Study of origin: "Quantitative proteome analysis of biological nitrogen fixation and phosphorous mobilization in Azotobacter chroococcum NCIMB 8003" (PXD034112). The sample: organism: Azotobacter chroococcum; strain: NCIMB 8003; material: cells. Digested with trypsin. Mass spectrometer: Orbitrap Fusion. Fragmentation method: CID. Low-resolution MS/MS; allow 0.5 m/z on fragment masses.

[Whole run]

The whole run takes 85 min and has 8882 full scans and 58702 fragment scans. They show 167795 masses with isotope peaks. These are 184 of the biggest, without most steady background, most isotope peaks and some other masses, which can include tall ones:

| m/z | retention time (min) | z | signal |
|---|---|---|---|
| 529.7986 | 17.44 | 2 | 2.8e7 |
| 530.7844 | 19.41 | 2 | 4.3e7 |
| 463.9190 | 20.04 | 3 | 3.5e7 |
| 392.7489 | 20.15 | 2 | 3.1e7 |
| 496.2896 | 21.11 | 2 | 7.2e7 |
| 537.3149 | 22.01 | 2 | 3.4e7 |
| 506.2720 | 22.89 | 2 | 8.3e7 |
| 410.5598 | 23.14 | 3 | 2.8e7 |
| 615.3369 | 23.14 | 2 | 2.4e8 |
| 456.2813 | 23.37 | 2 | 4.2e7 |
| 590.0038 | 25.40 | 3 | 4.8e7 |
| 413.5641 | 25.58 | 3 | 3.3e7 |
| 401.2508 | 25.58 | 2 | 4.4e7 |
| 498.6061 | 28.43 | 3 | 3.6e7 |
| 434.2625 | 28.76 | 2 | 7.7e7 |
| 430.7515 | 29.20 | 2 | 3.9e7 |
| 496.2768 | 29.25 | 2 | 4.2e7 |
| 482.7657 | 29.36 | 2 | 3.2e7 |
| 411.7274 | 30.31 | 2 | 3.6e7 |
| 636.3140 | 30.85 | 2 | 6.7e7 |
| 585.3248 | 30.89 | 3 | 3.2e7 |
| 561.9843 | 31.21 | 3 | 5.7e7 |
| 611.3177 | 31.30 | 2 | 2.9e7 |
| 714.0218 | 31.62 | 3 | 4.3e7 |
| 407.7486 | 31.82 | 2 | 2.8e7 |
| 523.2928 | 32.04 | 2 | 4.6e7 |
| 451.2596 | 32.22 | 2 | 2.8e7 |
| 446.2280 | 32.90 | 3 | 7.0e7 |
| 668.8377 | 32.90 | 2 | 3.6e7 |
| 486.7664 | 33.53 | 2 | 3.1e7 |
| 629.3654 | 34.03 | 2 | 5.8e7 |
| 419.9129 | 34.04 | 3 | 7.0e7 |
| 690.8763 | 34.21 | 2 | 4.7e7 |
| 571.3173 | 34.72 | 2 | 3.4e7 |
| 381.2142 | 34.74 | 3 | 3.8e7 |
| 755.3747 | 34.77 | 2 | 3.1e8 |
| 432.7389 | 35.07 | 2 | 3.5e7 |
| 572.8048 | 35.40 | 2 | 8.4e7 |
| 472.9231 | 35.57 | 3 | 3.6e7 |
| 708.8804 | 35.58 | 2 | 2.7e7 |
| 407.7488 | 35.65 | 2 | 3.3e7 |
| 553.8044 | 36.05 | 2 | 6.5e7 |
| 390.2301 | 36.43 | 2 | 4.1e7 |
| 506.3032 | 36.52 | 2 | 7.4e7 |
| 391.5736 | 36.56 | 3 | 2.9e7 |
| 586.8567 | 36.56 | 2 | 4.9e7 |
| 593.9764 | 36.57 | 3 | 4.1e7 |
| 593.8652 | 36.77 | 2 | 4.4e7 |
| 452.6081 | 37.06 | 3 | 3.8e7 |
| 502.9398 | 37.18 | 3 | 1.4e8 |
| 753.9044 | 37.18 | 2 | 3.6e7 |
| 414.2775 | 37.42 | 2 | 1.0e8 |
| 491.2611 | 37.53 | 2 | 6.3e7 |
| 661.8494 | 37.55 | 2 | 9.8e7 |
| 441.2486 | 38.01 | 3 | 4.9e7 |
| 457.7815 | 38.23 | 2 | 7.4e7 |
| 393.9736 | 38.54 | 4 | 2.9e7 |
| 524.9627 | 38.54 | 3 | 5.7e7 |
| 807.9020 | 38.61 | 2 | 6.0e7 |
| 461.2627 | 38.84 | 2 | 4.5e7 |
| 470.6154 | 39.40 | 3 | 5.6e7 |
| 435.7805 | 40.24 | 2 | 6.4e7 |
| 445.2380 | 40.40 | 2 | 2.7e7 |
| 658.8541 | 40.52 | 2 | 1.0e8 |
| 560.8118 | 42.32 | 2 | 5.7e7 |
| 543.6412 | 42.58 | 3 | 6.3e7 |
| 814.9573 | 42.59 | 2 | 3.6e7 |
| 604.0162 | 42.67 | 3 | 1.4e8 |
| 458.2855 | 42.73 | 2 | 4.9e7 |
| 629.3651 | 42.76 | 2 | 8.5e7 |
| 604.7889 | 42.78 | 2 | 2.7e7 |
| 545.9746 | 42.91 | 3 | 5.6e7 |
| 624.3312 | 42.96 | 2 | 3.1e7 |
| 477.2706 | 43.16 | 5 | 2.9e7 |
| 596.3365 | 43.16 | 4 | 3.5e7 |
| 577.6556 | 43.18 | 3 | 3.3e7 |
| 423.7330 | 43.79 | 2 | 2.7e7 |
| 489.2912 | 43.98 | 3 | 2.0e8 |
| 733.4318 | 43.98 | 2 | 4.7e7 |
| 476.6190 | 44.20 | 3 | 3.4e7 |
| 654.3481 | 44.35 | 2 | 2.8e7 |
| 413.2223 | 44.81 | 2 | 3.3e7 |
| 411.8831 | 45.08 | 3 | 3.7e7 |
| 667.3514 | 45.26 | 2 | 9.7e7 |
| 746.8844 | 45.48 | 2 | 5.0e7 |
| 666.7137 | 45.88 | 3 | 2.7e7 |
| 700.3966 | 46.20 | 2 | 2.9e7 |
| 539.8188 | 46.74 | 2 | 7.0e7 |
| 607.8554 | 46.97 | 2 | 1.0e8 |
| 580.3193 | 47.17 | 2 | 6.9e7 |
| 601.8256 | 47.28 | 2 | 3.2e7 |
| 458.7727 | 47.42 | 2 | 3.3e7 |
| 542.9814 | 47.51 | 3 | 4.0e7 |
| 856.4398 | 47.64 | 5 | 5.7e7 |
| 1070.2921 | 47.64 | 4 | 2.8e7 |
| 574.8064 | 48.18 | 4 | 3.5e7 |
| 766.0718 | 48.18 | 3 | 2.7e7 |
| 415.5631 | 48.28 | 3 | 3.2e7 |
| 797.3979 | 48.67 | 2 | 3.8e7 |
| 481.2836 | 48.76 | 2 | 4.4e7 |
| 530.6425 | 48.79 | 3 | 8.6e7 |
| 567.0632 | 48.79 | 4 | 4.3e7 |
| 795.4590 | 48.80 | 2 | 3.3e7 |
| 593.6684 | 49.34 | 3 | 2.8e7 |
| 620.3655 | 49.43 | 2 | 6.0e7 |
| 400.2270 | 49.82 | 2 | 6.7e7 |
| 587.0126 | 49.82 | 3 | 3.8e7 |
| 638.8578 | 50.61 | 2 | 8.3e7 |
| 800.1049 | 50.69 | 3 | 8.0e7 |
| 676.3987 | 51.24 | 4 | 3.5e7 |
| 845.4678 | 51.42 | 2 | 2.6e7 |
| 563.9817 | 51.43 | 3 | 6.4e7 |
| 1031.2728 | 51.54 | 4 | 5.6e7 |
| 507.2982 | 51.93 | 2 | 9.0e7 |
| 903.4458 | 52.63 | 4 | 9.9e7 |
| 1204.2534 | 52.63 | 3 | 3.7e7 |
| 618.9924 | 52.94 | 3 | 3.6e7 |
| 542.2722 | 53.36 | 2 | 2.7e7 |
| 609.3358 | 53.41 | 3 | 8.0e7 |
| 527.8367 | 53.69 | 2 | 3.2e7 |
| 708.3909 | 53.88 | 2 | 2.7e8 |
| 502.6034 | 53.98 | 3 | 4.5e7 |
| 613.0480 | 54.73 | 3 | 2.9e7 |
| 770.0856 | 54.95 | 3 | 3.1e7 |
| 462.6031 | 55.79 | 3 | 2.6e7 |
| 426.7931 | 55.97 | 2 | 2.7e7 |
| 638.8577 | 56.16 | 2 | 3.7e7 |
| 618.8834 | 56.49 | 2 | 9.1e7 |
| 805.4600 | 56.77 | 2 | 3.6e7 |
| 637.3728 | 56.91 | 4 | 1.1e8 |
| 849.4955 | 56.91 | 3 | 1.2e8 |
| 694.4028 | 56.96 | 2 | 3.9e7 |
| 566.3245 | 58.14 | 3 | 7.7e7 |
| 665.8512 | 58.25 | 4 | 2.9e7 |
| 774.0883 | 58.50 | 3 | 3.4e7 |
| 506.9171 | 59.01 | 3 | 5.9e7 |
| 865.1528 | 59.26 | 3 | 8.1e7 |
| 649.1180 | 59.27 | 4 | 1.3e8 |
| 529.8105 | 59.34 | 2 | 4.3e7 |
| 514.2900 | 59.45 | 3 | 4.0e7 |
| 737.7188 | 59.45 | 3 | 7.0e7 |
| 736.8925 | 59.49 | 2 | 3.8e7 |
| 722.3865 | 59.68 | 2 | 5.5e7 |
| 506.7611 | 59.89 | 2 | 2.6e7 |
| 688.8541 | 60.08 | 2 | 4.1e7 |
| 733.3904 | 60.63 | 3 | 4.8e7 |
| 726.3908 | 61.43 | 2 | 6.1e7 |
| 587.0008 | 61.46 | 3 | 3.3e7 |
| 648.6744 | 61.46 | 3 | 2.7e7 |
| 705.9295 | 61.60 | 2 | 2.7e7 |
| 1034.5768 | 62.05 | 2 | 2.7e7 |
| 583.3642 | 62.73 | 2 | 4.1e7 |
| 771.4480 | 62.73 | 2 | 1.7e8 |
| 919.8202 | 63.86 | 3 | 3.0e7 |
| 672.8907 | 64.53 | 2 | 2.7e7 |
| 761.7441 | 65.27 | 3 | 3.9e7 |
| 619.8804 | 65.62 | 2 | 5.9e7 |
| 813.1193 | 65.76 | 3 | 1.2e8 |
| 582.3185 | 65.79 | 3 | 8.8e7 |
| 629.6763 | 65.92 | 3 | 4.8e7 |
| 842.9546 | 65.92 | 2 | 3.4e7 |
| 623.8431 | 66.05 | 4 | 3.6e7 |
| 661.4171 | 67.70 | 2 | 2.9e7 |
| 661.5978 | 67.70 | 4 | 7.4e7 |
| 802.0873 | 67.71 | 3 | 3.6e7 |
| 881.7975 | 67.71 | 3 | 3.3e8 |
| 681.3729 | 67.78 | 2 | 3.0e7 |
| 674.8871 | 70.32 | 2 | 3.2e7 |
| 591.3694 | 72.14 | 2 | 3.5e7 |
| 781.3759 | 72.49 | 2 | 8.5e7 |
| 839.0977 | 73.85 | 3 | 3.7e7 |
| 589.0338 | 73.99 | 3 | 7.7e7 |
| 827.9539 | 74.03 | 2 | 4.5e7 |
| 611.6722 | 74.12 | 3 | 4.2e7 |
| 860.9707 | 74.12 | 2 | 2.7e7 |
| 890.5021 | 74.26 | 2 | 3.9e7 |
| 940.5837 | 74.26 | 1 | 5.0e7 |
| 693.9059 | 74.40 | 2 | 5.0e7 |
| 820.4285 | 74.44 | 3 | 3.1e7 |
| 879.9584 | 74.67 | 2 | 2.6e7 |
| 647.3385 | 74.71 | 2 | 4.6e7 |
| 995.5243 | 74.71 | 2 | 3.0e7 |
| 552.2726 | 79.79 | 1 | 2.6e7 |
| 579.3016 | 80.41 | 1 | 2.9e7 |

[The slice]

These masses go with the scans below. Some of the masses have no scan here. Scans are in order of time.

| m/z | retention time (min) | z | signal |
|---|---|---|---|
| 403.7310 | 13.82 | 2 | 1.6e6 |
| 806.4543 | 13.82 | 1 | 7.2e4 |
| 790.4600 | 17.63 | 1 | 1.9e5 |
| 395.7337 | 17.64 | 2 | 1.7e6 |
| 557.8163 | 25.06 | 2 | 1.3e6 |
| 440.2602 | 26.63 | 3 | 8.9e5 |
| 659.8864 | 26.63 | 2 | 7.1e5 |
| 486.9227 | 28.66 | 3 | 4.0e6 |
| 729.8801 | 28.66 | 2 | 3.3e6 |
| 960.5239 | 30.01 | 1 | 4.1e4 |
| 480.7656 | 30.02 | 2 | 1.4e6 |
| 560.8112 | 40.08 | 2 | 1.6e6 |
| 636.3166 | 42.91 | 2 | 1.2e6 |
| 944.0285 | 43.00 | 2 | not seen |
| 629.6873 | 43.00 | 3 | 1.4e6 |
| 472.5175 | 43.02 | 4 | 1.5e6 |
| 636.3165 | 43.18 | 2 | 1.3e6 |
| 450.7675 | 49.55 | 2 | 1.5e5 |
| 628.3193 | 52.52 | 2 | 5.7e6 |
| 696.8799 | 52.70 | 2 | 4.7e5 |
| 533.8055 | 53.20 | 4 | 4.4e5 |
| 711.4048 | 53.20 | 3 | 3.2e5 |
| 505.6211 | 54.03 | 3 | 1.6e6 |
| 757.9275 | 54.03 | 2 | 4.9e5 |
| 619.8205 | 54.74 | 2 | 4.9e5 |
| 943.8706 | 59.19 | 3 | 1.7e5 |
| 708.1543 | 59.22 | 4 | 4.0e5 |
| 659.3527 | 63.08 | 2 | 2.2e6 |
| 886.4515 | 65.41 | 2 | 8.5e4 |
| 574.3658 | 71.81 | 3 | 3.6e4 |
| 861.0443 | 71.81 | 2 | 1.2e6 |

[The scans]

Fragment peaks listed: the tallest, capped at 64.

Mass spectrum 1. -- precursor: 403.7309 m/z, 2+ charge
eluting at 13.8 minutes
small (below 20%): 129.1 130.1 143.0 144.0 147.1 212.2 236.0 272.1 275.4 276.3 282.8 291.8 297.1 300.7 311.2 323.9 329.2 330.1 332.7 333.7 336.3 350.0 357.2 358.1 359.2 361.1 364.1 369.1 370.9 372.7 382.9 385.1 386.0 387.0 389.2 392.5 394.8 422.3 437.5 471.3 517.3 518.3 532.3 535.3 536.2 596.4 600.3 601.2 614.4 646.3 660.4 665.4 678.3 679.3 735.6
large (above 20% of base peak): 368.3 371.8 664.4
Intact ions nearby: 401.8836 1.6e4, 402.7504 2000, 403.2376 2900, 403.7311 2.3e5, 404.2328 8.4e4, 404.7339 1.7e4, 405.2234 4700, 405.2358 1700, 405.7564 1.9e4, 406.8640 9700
Annotated peaks: y1 147.1 | y3 422.3 | y4 535.3 | y5 664.4 | y5^2+ 332.7 | y6^2+ 368.3 | b2 143.0 | b3 272.1 | b4 385.1 | b6 660.4 | y4-H2O 517.3 | y5-H2O 646.3 | y5-H2O^2+ 323.9 | parent-H2O^2+ 394.8 | y5 iso1 665.4
Proposed peptide: AAEIM[Oxidation]KK, probability 99%

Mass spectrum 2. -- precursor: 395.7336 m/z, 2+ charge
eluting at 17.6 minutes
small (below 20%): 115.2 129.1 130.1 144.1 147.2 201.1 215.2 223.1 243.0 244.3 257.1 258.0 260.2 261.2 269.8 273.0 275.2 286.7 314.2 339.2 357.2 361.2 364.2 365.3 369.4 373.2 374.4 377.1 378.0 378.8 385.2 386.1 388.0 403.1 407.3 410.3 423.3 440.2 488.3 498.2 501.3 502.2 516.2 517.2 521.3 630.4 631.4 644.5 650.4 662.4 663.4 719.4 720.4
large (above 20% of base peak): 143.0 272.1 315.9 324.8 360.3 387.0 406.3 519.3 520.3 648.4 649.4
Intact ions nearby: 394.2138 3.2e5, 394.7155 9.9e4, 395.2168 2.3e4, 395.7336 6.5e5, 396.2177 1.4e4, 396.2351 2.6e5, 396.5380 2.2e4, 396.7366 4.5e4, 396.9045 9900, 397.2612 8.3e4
Relative to scan 1, the neutral mass is about 15.99 Da lighter. The peaks in common include scan 1's b2, b3, b4 and y1. Moved by the same mass, divided by the ion's charge: scan 1's b6 to 644.5, y3 to 406.3, y4 to 519.3, y5 to 648.4, y5^2+ to 324.8.
Annotated peaks: y1 147.2 | y2 275.2 | y3 406.3 | y4 519.3 | y4^2+ 260.2 | y5 648.4 | y5^2+ 324.8 | y6 719.4 | y6^2+ 360.3 | b2 143.0 | b3 272.1 | b4 385.2 | b5 516.2 | b6 644.5 | y1-H2O 129.1 | y5-H2O 630.4 | y5-H2O^2+ 315.9 | b5-H2O 498.2 | a4 357.2 | a5 488.3 | parent-H2O^2+ 387.0 | b4 iso1 386.1 | y3 iso1 407.3 | b5 iso1 517.2 | y4 iso1 520.3 | y5 iso1 649.4 | y6 iso1 720.4
Proposed peptide: AAEIMKK, probability 99%

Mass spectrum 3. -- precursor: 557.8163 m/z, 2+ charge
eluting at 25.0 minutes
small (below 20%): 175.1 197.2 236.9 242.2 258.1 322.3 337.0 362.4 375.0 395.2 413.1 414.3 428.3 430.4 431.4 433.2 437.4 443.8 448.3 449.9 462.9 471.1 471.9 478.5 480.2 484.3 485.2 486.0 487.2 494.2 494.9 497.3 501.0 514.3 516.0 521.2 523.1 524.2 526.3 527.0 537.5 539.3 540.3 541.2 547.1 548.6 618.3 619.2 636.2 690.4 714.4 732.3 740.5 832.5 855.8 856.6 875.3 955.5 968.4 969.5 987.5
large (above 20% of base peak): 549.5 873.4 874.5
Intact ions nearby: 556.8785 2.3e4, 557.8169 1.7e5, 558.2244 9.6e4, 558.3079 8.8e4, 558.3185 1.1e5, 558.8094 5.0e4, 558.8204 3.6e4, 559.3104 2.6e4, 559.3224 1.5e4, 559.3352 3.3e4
Annotated peaks: y6 618.3 | y9 873.4 | y9^2+ 437.4 | b2 242.2 | b3-NH3 322.3 | a6 540.3 | parent-H2O^2+ 548.6 | y9 iso1 874.5
Proposed peptide: LKPSAAGDLDK, probability 70%

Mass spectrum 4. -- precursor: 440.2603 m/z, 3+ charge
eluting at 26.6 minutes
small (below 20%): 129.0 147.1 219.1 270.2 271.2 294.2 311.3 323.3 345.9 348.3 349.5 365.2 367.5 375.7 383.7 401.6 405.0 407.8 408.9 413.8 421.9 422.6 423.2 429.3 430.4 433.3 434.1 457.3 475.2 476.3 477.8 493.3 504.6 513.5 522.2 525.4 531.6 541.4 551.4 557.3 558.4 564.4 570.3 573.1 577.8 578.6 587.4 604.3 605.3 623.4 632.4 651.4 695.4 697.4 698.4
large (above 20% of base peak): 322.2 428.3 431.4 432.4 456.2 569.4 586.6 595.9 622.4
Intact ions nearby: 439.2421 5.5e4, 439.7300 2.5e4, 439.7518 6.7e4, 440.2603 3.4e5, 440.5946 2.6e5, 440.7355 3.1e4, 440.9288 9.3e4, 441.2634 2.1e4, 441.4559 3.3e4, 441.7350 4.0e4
Annotated peaks: y1 147.1 | y2 294.2 | y3 365.2 | y4 493.3 | y5 622.4 | y6^2+ 375.7 | y7^2+ 432.4 | y9^2+ 525.4 | b2 270.2 | b4 456.2 | b5 569.4 | b6 697.4 | b7^2+ 413.8 | b8^2+ 477.8 | b9^2+ 513.5 | y3-NH3 348.3 | y4-H2O 475.2 | y4-NH3 476.3 | y5-H2O 604.3 | b5-H2O 551.4 | b7-H2O^2+ 405.0 | b10-H2O^2+ 577.8 | a4 428.3 | b4 iso1 457.3 | b5 iso1 570.3 | y5 iso1 623.4 | b6 iso1 698.4
Proposed peptide: LRGELKEQAFK, probability 99%

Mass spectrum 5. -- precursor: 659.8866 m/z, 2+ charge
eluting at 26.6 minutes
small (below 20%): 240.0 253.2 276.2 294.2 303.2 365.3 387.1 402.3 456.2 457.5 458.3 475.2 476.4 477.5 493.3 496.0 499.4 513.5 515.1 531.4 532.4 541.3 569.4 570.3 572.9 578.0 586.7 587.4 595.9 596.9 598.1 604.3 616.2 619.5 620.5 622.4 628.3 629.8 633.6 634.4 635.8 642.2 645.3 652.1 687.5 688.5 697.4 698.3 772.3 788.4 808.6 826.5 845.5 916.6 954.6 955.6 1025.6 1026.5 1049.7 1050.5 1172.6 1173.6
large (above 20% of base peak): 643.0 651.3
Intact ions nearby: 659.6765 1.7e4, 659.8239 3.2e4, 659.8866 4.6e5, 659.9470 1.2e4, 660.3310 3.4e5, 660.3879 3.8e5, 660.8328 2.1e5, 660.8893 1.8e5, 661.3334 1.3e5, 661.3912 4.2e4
The same neutral mass as scan 4, at another charge and at about the same time. Recurring here: that scan's b4, b5, b6, y2, y3, y4 and y5.
Annotated peaks: y2 294.2 | y3 365.3 | y4 493.3 | y5 622.4 | y9 1049.7 | b4 456.2 | b5 569.4 | b6 697.4 | b7 826.5 | b8 954.6 | b9 1025.6 | b10 1172.6 | y2-H2O 276.2 | y4-NH3 476.4 | y5-H2O 604.3 | y7-H2O 845.5 | b2-NH3 253.2 | b7-H2O 808.6 | parent-H2O^2+ 651.3 | b5 iso1 570.3 | b8 iso1 955.6 | b9 iso1 1026.5 | y9 iso1 1050.5 | b10 iso1 1173.6
Proposed peptide: LRGELKEQAFK, probability 99%

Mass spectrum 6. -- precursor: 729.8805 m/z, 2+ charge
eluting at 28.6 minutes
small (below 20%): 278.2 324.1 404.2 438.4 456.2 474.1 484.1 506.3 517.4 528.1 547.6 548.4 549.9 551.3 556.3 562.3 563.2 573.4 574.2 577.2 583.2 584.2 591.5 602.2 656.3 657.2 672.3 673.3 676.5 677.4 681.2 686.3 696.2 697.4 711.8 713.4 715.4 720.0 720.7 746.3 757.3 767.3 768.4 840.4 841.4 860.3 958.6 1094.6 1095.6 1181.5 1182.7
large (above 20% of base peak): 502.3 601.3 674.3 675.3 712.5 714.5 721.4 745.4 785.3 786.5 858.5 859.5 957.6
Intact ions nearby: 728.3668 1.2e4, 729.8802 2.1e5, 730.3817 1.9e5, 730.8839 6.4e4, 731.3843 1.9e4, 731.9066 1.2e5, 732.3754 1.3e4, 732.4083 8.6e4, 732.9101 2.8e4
Annotated peaks: y5 506.3 | y6 577.2 | y7 674.3 | y8 745.4 | y9 858.5 | y10 957.6 | y11 1094.6 | y12^2+ 591.5 | b2 278.2 | b4 502.3 | b5 601.3 | b6 714.5 | b7 785.3 | y7-H2O 656.3 | y9-H2O 840.4 | y9-NH3 841.4 | b4-H2O 484.1 | b5-H2O 583.2 | b5-NH3 584.2 | b6-NH3 697.4 | b7-NH3 768.4 | a5 573.4 | parent-H2O^2+ 720.7 | b5 iso1 602.2 | y7 iso1 675.3 | b6 iso1 715.4 | y8 iso1 746.3 | b7 iso1 786.5 | y9 iso1 859.5 | y10 iso1 958.6
Proposed peptide: NYSHVLAPASTNGK, probability 99%

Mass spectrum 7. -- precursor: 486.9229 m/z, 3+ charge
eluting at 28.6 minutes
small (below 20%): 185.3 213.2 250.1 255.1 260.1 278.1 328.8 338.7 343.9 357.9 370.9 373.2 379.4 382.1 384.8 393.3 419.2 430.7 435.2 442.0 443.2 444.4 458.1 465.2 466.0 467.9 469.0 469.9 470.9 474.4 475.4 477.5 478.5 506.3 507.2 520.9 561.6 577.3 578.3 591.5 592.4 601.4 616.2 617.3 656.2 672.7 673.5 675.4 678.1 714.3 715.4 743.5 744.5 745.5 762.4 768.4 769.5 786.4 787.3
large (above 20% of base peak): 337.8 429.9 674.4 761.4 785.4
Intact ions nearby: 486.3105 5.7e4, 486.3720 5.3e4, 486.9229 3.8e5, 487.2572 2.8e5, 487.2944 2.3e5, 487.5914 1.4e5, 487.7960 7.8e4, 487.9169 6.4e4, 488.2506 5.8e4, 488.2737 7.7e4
Same neutral mass as scan 6, at another charge and at about the same time. Recurring here: scan 6's b2, b6, b7, y5, y6, y7, y8 and y12^2+.
Annotated peaks: y5 506.3 | y6 577.3 | y7 674.4 | y7^2+ 337.8 | y8 745.5 | y8^2+ 373.2 | y9^2+ 429.9 | y12^2+ 591.5 | b2 278.1 | b6 714.3 | b7 785.4 | b7^2+ 393.3 | b8^2+ 442.0 | b9^2+ 477.5 | b2-H2O 260.1 | a2 250.1 | y5 iso1 507.2 | y6 iso1 578.3 | y7 iso1 675.4 | b6 iso1 715.4 | b7 iso1 786.4
Proposed peptide: NYSHVLAPASTNGK, probability 99%

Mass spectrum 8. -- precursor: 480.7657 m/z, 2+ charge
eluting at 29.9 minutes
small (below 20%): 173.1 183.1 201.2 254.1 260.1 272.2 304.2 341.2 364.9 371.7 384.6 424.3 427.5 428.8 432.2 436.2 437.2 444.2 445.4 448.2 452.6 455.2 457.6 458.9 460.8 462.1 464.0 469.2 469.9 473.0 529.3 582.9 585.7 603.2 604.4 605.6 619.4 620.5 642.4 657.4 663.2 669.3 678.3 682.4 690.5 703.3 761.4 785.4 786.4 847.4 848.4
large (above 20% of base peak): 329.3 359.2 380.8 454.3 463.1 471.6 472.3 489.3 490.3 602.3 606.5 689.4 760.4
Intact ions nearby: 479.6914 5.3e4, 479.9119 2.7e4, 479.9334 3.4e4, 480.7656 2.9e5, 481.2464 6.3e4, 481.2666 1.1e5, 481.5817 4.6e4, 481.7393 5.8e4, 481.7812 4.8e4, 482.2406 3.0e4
Annotated peaks: y2 304.2 | y3 432.2 | y4 489.3 | y5 602.3 | y6 689.4 | y7 760.4 | y7^2+ 380.8 | y8 847.4 | y8^2+ 424.3 | b2 201.2 | b3 272.2 | b4 359.2 | b6 529.3 | b7 657.4 | b8 786.4 | b2-H2O 183.1 | b3-H2O 254.1 | b4-H2O 341.2 | b5-H2O 454.3 | a2 173.1 | parent-H2O^2+ 471.6 | b5-H2O iso1 455.2 | y4 iso1 490.3 | y5 iso1 603.2 | y6 iso1 690.5 | y7 iso1 761.4 | y8 iso1 848.4
Proposed peptide: LSASIGQER, probability 99%

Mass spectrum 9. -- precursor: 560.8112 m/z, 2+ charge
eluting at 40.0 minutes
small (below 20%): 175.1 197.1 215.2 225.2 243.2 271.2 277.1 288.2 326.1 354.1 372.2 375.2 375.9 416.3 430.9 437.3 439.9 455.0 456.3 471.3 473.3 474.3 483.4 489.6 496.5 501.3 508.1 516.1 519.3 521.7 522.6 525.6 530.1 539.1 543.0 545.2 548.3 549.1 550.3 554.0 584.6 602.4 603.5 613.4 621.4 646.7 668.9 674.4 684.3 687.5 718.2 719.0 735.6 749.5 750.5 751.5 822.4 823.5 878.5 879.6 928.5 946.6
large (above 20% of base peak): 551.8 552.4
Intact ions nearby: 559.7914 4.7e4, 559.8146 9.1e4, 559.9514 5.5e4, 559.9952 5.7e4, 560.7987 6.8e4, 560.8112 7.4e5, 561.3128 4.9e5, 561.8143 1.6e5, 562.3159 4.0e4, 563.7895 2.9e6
Annotated peaks: y2 288.2 | y3 416.3 | y4 473.3 | y5 602.4 | y6 749.5 | y6^2+ 375.2 | y7 878.5 | y7^2+ 439.9 | y8^2+ 496.5 | y7-H2O^2+ 430.9 | b2-H2O 225.2 | b3-H2O 354.1 | b4-H2O 501.3 | a2 215.2 | parent-H2O^2+ 551.8 | y4 iso1 474.3 | y5 iso1 603.5 | y6 iso1 750.5 | y7 iso1 879.6
Proposed peptide: ELEFEGKLR, probability 99%

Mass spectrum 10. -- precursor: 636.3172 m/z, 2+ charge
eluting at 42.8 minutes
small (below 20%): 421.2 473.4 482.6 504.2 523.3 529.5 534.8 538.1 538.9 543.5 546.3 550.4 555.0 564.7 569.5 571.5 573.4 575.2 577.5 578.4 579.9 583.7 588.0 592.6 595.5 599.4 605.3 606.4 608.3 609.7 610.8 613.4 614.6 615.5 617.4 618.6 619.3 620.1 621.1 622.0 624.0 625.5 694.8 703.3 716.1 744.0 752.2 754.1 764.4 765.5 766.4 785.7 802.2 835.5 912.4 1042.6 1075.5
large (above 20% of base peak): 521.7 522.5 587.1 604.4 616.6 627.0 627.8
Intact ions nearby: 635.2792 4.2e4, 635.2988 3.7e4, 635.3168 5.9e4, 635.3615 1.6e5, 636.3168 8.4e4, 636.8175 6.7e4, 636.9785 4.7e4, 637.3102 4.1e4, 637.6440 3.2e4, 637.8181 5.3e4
Annotated peaks: y3 421.2 | y4 550.4 | y6 765.5 | y7 912.4 | y8 1075.5 | y9^2+ 587.1 | parent-H2O^2+ 627.0 | y6 iso1 766.4
Proposed peptide: VPYM[Oxidation]QSEVFR, probability 98%

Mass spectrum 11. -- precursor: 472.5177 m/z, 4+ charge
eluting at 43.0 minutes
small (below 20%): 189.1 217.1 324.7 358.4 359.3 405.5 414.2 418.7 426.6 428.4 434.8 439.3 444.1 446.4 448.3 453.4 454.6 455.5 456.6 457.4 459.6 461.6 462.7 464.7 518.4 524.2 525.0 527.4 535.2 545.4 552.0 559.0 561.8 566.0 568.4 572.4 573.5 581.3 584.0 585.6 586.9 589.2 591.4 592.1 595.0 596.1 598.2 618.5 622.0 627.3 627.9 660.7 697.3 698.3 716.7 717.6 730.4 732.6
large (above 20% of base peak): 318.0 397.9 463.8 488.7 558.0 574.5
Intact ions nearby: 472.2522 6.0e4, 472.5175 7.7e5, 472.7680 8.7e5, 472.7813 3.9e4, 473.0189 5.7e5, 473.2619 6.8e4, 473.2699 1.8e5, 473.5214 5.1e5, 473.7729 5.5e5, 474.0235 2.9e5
Annotated peaks: y10^3+ 397.9 | y13^3+ 524.2 | y14^3+ 558.0 | b2 217.1 | b5 568.4 | b6 697.3 | b11^2+ 627.3 | b11^3+ 418.7 | b11-H2O^2+ 618.5 | a2 189.1 | b3 or y5^2+ 318.0 | b6 iso1 698.3
Proposed peptide: DTTHLEGKELEFKVIK, probability 95%

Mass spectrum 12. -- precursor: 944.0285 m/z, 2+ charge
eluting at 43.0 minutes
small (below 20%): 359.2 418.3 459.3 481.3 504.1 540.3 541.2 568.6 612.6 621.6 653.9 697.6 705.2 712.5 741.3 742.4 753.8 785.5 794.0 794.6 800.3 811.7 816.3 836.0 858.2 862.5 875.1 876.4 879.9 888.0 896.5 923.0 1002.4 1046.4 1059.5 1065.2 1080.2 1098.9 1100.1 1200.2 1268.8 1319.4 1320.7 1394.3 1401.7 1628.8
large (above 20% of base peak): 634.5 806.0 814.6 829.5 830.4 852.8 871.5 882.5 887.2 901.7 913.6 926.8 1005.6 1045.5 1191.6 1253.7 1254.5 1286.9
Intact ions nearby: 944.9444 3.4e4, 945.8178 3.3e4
Annotated peaks: y3 359.2 | y5 634.5 | y7 876.4 | y8 1005.6 | y13^2+ 785.5 | y14^2+ 836.0 | b8 882.5 | b11 1253.7 | b14^2+ 814.6 | a5 540.3
Proposed peptide: DTTHLEGKELEFKVIK, probability 99%

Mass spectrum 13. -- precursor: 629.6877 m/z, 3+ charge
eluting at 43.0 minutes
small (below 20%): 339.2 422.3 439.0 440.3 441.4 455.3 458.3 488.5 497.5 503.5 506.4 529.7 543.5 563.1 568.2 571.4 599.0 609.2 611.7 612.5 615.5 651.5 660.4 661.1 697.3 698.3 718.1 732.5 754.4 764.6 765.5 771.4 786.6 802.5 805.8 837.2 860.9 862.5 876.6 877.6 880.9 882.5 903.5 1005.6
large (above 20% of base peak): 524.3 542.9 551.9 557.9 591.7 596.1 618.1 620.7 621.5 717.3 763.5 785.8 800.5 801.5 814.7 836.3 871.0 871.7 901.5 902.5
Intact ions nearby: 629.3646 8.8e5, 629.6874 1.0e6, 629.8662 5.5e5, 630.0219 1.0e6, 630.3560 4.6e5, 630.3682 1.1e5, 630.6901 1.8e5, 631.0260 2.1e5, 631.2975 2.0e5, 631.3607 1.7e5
Same neutral mass as scan 11, in a different charge state and at about the same time. The peaks in common include scan 11's b5, b6 and y14^3+.
Annotated peaks: y6 763.5 | y7 876.6 | y8 1005.6 | y8^2+ 503.5 | y10^2+ 596.1 | y11^2+ 660.4 | y12^2+ 717.3 | y13^2+ 785.8 | y14^2+ 836.3 | y14^3+ 557.9 | y15^3+ 591.7 | b4 455.3 | b5 568.2 | b6 697.3 | b7 754.4 | b8 882.5 | b9^2+ 506.4 | b10^2+ 563.1 | b14^2+ 814.7 | b15^2+ 871.0 | y11-H2O^2+ 651.5 | b6 iso1 698.3 | y7 iso1 877.6
Proposed peptide: DTTHLEGKELEFKVIK, probability 99%

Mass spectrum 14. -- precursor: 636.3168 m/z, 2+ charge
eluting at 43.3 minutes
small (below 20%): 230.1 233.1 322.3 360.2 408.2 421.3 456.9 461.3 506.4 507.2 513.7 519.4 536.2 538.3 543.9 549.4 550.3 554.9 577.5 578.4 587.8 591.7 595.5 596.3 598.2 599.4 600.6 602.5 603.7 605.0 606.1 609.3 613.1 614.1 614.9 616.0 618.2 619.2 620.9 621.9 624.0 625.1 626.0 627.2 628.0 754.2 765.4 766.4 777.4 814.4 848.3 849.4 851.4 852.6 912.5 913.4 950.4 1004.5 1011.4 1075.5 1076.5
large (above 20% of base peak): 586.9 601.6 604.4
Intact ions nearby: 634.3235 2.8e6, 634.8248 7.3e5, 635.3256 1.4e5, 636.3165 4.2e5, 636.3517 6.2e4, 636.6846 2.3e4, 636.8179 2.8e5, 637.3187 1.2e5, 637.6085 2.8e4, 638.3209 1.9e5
The same precursor as scan 10. Recurring here: scan 10's y3, y4, y6, y7, y8 and y9^2+.
Annotated peaks: y2 322.3 | y3 421.3 | y4 550.3 | y6 765.4 | y7 912.5 | y8 1075.5 | y8^2+ 538.3 | y9^2+ 586.9 | b3 360.2 | b7 851.4 | b8 950.4 | parent-H2O^2+ 627.2 | y6 iso1 766.4 | y7 iso1 913.4 | y8 iso1 1076.5
Proposed peptide: VPYM[Oxidation]QSEVFR, probability 99%

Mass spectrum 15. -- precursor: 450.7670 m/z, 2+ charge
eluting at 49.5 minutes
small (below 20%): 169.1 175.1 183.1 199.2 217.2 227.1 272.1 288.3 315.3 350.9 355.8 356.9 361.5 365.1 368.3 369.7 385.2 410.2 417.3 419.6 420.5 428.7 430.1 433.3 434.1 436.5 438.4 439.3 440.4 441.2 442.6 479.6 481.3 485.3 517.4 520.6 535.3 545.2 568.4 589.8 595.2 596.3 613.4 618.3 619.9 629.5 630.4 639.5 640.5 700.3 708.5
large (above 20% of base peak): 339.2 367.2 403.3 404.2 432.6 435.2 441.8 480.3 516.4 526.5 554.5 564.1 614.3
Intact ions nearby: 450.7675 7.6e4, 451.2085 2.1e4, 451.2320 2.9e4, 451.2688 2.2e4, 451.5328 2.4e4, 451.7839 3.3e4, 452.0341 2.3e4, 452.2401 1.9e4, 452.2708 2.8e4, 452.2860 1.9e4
Annotated peaks: y1 175.1 | y2 288.3 | y3 403.3 | y4 516.4 | y5 629.5 | y6 700.3 | b3 272.1 | b4 385.2 | b6 613.4 | b2-H2O 183.1 | b4-H2O 367.2 | b5-H2O 480.3 | b7-H2O 708.5 | parent-H2O^2+ 441.8 | b4-H2O iso1 368.3 | y3 iso1 404.2 | b5-H2O iso1 481.3 | y4 iso1 517.4
Proposed peptide: EAALIDIR, probability 95%

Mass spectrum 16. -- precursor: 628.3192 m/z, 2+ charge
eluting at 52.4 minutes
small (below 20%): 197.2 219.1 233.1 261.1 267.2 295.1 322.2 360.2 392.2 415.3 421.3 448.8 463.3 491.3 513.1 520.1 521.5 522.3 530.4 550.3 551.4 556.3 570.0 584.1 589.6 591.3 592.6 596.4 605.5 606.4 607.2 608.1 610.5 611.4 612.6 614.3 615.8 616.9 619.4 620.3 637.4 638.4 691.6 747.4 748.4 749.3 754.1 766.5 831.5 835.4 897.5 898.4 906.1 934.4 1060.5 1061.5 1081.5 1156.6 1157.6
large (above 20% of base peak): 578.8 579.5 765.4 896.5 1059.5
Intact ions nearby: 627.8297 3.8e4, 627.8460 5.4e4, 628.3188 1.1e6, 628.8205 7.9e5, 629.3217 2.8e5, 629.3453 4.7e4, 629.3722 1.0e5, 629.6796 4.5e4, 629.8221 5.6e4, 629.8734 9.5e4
Relative to scan 14, this peptide measures about 16.00 Da lighter. The peaks in common include scan 14's b3, y2, y3, y4 and y6. Moved by the same mass, divided by the ion's charge: scan 14's b7 to 835.4, y7 to 896.5, y8 to 1059.5, y8^2+ to 530.4, y9^2+ to 578.8.
Annotated peaks: y2 322.2 | y3 421.3 | y4 550.3 | y5 637.4 | y6 765.4 | y7 896.5 | y8 1059.5 | y8^2+ 530.4 | y9 1156.6 | y9^2+ 578.8 | b3 360.2 | b4 491.3 | b7 835.4 | y6-H2O 747.4 | y9-H2O^2+ 570.0 | a4 463.3 | y4 iso1 551.4 | y5 iso1 638.4 | y6 iso1 766.5 | y7 iso1 897.5 | y8 iso1 1060.5 | y9 iso1 1157.6
Proposed peptide: VPYMQSEVFR, probability 99%

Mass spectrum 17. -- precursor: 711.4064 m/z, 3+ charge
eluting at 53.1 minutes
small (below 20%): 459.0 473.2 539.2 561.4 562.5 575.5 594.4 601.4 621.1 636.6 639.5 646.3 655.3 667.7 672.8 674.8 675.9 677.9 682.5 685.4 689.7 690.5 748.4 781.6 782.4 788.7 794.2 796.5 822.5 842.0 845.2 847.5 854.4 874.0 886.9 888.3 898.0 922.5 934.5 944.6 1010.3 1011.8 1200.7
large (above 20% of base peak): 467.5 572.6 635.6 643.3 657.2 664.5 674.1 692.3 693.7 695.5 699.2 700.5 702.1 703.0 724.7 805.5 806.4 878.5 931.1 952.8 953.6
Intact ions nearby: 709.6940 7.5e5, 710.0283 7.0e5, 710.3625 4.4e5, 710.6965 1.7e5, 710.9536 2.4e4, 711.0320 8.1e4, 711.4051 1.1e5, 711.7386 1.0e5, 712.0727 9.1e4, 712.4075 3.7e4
Annotated peaks: y5 561.4 | y7 805.5 | y8^2+ 467.5 | y10^2+ 575.5 | y11^2+ 639.5 | y13^2+ 724.7 | y15^2+ 845.2 | y17^2+ 952.8 | y17^3+ 635.6 | y18^2+ 1010.3 | b6 685.4 | b12^2+ 664.5
Proposed peptide: IDSQQLGIKTDKPFSVSLR, probability 99%

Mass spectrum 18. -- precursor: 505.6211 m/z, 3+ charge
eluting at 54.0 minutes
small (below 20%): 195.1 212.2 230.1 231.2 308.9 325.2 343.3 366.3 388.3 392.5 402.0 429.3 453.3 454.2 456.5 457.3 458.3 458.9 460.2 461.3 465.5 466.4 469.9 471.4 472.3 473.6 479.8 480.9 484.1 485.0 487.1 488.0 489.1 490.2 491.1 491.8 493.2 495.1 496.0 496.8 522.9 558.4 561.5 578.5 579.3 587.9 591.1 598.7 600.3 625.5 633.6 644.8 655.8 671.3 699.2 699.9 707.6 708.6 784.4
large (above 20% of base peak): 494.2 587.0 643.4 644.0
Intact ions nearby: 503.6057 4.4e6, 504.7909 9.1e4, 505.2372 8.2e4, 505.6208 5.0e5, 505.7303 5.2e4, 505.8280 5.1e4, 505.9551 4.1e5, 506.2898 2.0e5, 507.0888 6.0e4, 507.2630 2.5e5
Annotated peaks: y7^2+ 402.0 | y8^2+ 458.3 | y9^2+ 522.9 | y10^2+ 587.0 | y11^2+ 643.4 | y12^2+ 707.6 | b2 230.1 | b3 343.3 | b4 471.4 | b3-H2O 325.2 | b4 iso1 472.3
Proposed peptide: TQLQEIADRLATR, probability 98%

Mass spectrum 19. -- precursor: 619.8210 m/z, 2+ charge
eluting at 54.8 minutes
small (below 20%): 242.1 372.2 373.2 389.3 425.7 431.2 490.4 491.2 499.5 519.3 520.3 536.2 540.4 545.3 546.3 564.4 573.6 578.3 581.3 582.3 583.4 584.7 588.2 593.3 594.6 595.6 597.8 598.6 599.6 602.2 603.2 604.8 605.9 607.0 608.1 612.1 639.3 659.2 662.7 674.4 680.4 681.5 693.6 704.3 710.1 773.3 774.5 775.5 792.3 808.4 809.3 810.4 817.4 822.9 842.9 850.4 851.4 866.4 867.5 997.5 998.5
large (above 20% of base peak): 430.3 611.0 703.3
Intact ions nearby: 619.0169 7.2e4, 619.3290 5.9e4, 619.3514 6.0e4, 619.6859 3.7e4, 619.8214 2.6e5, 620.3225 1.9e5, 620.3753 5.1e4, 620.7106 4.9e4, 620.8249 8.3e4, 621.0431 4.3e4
Annotated peaks: y3 373.2 | y4 430.3 | y5 545.3 | y7 703.3 | y8 850.4 | y9 997.5 | b2 242.1 | b3 389.3 | b4 536.2 | b7 809.3 | b8 866.4 | b3-NH3 372.2 | b4-NH3 519.3 | b7-NH3 792.3 | parent-H2O^2+ 611.0 | y4 iso1 431.2 | b4-NH3 iso1 520.3 | y5 iso1 546.3 | y7 iso1 704.3 | b7 iso1 810.4 | y8 iso1 851.4 | b8 iso1 867.5 | y9 iso1 998.5
Proposed peptide: QLFFSADGPTR, probability 99%

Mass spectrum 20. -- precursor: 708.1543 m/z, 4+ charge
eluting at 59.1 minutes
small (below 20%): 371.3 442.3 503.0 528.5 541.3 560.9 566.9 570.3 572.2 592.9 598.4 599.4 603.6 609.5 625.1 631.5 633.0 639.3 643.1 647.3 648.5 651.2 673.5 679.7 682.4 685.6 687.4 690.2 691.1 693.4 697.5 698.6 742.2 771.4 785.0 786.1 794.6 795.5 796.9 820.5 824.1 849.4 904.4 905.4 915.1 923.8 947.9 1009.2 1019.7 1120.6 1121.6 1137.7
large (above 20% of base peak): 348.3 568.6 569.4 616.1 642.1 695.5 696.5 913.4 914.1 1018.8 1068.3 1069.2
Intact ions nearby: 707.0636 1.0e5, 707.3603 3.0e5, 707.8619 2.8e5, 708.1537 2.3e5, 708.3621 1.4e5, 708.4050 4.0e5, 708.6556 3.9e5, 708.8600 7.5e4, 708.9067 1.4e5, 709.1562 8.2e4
Annotated peaks: y3 371.3 | y4 442.3 | y5 541.3 | y6 598.4 | y7 695.5 | y7^2+ 348.3 | y8 794.6 | y17^3+ 616.1 | b15^2+ 785.0 | b16^2+ 849.4 | b17^2+ 913.4 | b17^3+ 609.5 | b19^2+ 1018.8 | b19^3+ 679.7 | b20^2+ 1068.3 | b7-H2O 639.3 | b18^3+ or b13^2+ 642.1 | y6 iso1 599.4 | y7 iso1 696.5 | y8 iso1 795.5
Proposed peptide: KATNGQGLTLAEVEREQPLVPGVAVPR, probability 99%

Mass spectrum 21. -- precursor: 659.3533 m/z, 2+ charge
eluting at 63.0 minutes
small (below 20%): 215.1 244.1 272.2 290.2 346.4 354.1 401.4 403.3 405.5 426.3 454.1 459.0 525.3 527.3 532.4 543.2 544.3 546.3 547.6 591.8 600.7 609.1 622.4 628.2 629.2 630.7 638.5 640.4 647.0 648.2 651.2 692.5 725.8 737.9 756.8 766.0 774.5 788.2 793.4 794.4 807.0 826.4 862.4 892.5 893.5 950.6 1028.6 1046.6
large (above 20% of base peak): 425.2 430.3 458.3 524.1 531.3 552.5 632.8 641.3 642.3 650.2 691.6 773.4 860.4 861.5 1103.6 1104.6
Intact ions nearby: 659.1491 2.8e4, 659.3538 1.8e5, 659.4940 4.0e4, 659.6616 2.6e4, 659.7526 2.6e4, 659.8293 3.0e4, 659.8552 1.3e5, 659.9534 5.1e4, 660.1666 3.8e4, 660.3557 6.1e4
Annotated peaks: y2 290.2 | y3 403.3 | y4 531.3 | y6 773.4 | y7 860.4 | y8 1046.6 | y9 1103.6 | y9^2+ 552.5 | y10^2+ 609.1 | b2 215.1 | b3 272.2 | b4 458.3 | b9 1028.6 | b5-H2O 527.3 | b6-H2O 640.4 | a3 244.1 | a4 430.3 | parent-H2O^2+ 650.2 | y6 iso1 774.5 | y7 iso1 861.5 | y9 iso1 1104.6
Proposed peptide: TLGWSIEQIDR, probability 99%

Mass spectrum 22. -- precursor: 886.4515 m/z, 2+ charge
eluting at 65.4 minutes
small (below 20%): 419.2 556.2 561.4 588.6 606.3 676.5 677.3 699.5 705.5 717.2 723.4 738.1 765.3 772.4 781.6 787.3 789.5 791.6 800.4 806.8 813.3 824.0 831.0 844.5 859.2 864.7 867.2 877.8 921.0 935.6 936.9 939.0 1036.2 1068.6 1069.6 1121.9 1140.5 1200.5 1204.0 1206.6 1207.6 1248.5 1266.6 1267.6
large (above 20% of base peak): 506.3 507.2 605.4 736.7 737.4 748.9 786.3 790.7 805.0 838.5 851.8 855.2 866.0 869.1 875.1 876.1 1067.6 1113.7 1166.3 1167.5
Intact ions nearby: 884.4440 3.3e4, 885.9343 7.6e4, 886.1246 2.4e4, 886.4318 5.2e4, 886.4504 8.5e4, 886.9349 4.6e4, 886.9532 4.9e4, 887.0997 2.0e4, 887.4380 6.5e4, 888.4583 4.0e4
Annotated peaks: y3 419.2 | y4 506.3 | y5 605.4 | y6 676.5 | y7 789.5 | y9 1067.6 | y14^2+ 800.4 | b11 1167.5 | b12 1266.6 | a7 677.3 | y4 iso1 507.2
Proposed peptide: TAASM[Oxidation]QVDYLAVSFPR, probability 99%

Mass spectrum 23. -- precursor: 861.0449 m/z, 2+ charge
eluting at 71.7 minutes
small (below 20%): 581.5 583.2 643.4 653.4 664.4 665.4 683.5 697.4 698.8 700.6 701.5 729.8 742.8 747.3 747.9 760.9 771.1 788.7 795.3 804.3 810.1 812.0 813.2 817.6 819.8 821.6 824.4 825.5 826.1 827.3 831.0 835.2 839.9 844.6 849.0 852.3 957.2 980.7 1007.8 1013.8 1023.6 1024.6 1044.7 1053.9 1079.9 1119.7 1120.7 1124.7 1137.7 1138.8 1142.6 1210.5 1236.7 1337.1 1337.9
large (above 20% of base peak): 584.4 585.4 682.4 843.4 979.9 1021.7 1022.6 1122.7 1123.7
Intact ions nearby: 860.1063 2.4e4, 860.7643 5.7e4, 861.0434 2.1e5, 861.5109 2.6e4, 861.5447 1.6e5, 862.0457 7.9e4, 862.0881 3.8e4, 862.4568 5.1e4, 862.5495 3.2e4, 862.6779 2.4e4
Annotated peaks: y5 584.4 | y6 697.4 | y9 1021.7 | y10 1122.7 | b11 1137.7 | b6-H2O 581.5 | b7-H2O 682.4 | b11-H2O 1119.7 | y5 iso1 585.4 | y9 iso1 1022.6 | b11-H2O iso1 1120.7 | y10 iso1 1123.7 | b11 iso1 1138.8
Proposed peptide: LATVTLTPQVIPLQVK, probability 90%

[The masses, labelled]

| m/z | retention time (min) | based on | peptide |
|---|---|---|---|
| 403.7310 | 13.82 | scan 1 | AAEIM[Oxidation]KK |
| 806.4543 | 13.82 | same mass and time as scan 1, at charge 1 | AAEIM[Oxidation]KK |
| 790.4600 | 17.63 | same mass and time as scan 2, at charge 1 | AAEIMKK |
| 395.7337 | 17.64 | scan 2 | AAEIMKK |
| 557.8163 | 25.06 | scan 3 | LKPSAAGDLDK (uncertain) |
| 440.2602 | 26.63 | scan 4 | LRGELKEQAFK |
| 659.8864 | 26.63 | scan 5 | LRGELKEQAFK |
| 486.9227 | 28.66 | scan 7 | NYSHVLAPASTNGK |
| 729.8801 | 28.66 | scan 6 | NYSHVLAPASTNGK |
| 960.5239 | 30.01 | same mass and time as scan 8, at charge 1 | LSASIGQER |
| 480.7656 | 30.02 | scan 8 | LSASIGQER |
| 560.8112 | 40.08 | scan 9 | ELEFEGKLR |
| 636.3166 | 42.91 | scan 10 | VPYM[Oxidation]QSEVFR |
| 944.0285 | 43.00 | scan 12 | DTTHLEGKELEFKVIK |
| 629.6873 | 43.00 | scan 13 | DTTHLEGKELEFKVIK |
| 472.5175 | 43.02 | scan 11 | DTTHLEGKELEFKVIK |
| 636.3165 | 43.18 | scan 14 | VPYM[Oxidation]QSEVFR |
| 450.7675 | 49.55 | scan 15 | EAALIDIR |
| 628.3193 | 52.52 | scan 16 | VPYMQSEVFR |
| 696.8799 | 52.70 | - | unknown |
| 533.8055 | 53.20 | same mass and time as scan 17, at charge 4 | IDSQQLGIKTDKPFSVSLR |
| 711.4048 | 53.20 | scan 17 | IDSQQLGIKTDKPFSVSLR |
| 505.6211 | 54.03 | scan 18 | TQLQEIADRLATR |
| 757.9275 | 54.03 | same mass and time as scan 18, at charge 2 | TQLQEIADRLATR |
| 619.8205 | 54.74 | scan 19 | QLFFSADGPTR |
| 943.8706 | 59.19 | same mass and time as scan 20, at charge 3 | KATNGQGLTLAEVEREQPLVPGVAVPR |
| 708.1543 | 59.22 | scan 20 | KATNGQGLTLAEVEREQPLVPGVAVPR |
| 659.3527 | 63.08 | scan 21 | TLGWSIEQIDR |
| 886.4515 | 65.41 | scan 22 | TAASM[Oxidation]QVDYLAVSFPR |
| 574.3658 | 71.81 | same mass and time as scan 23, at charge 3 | LATVTLTPQVIPLQVK |
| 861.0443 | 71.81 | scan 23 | LATVTLTPQVIPLQVK |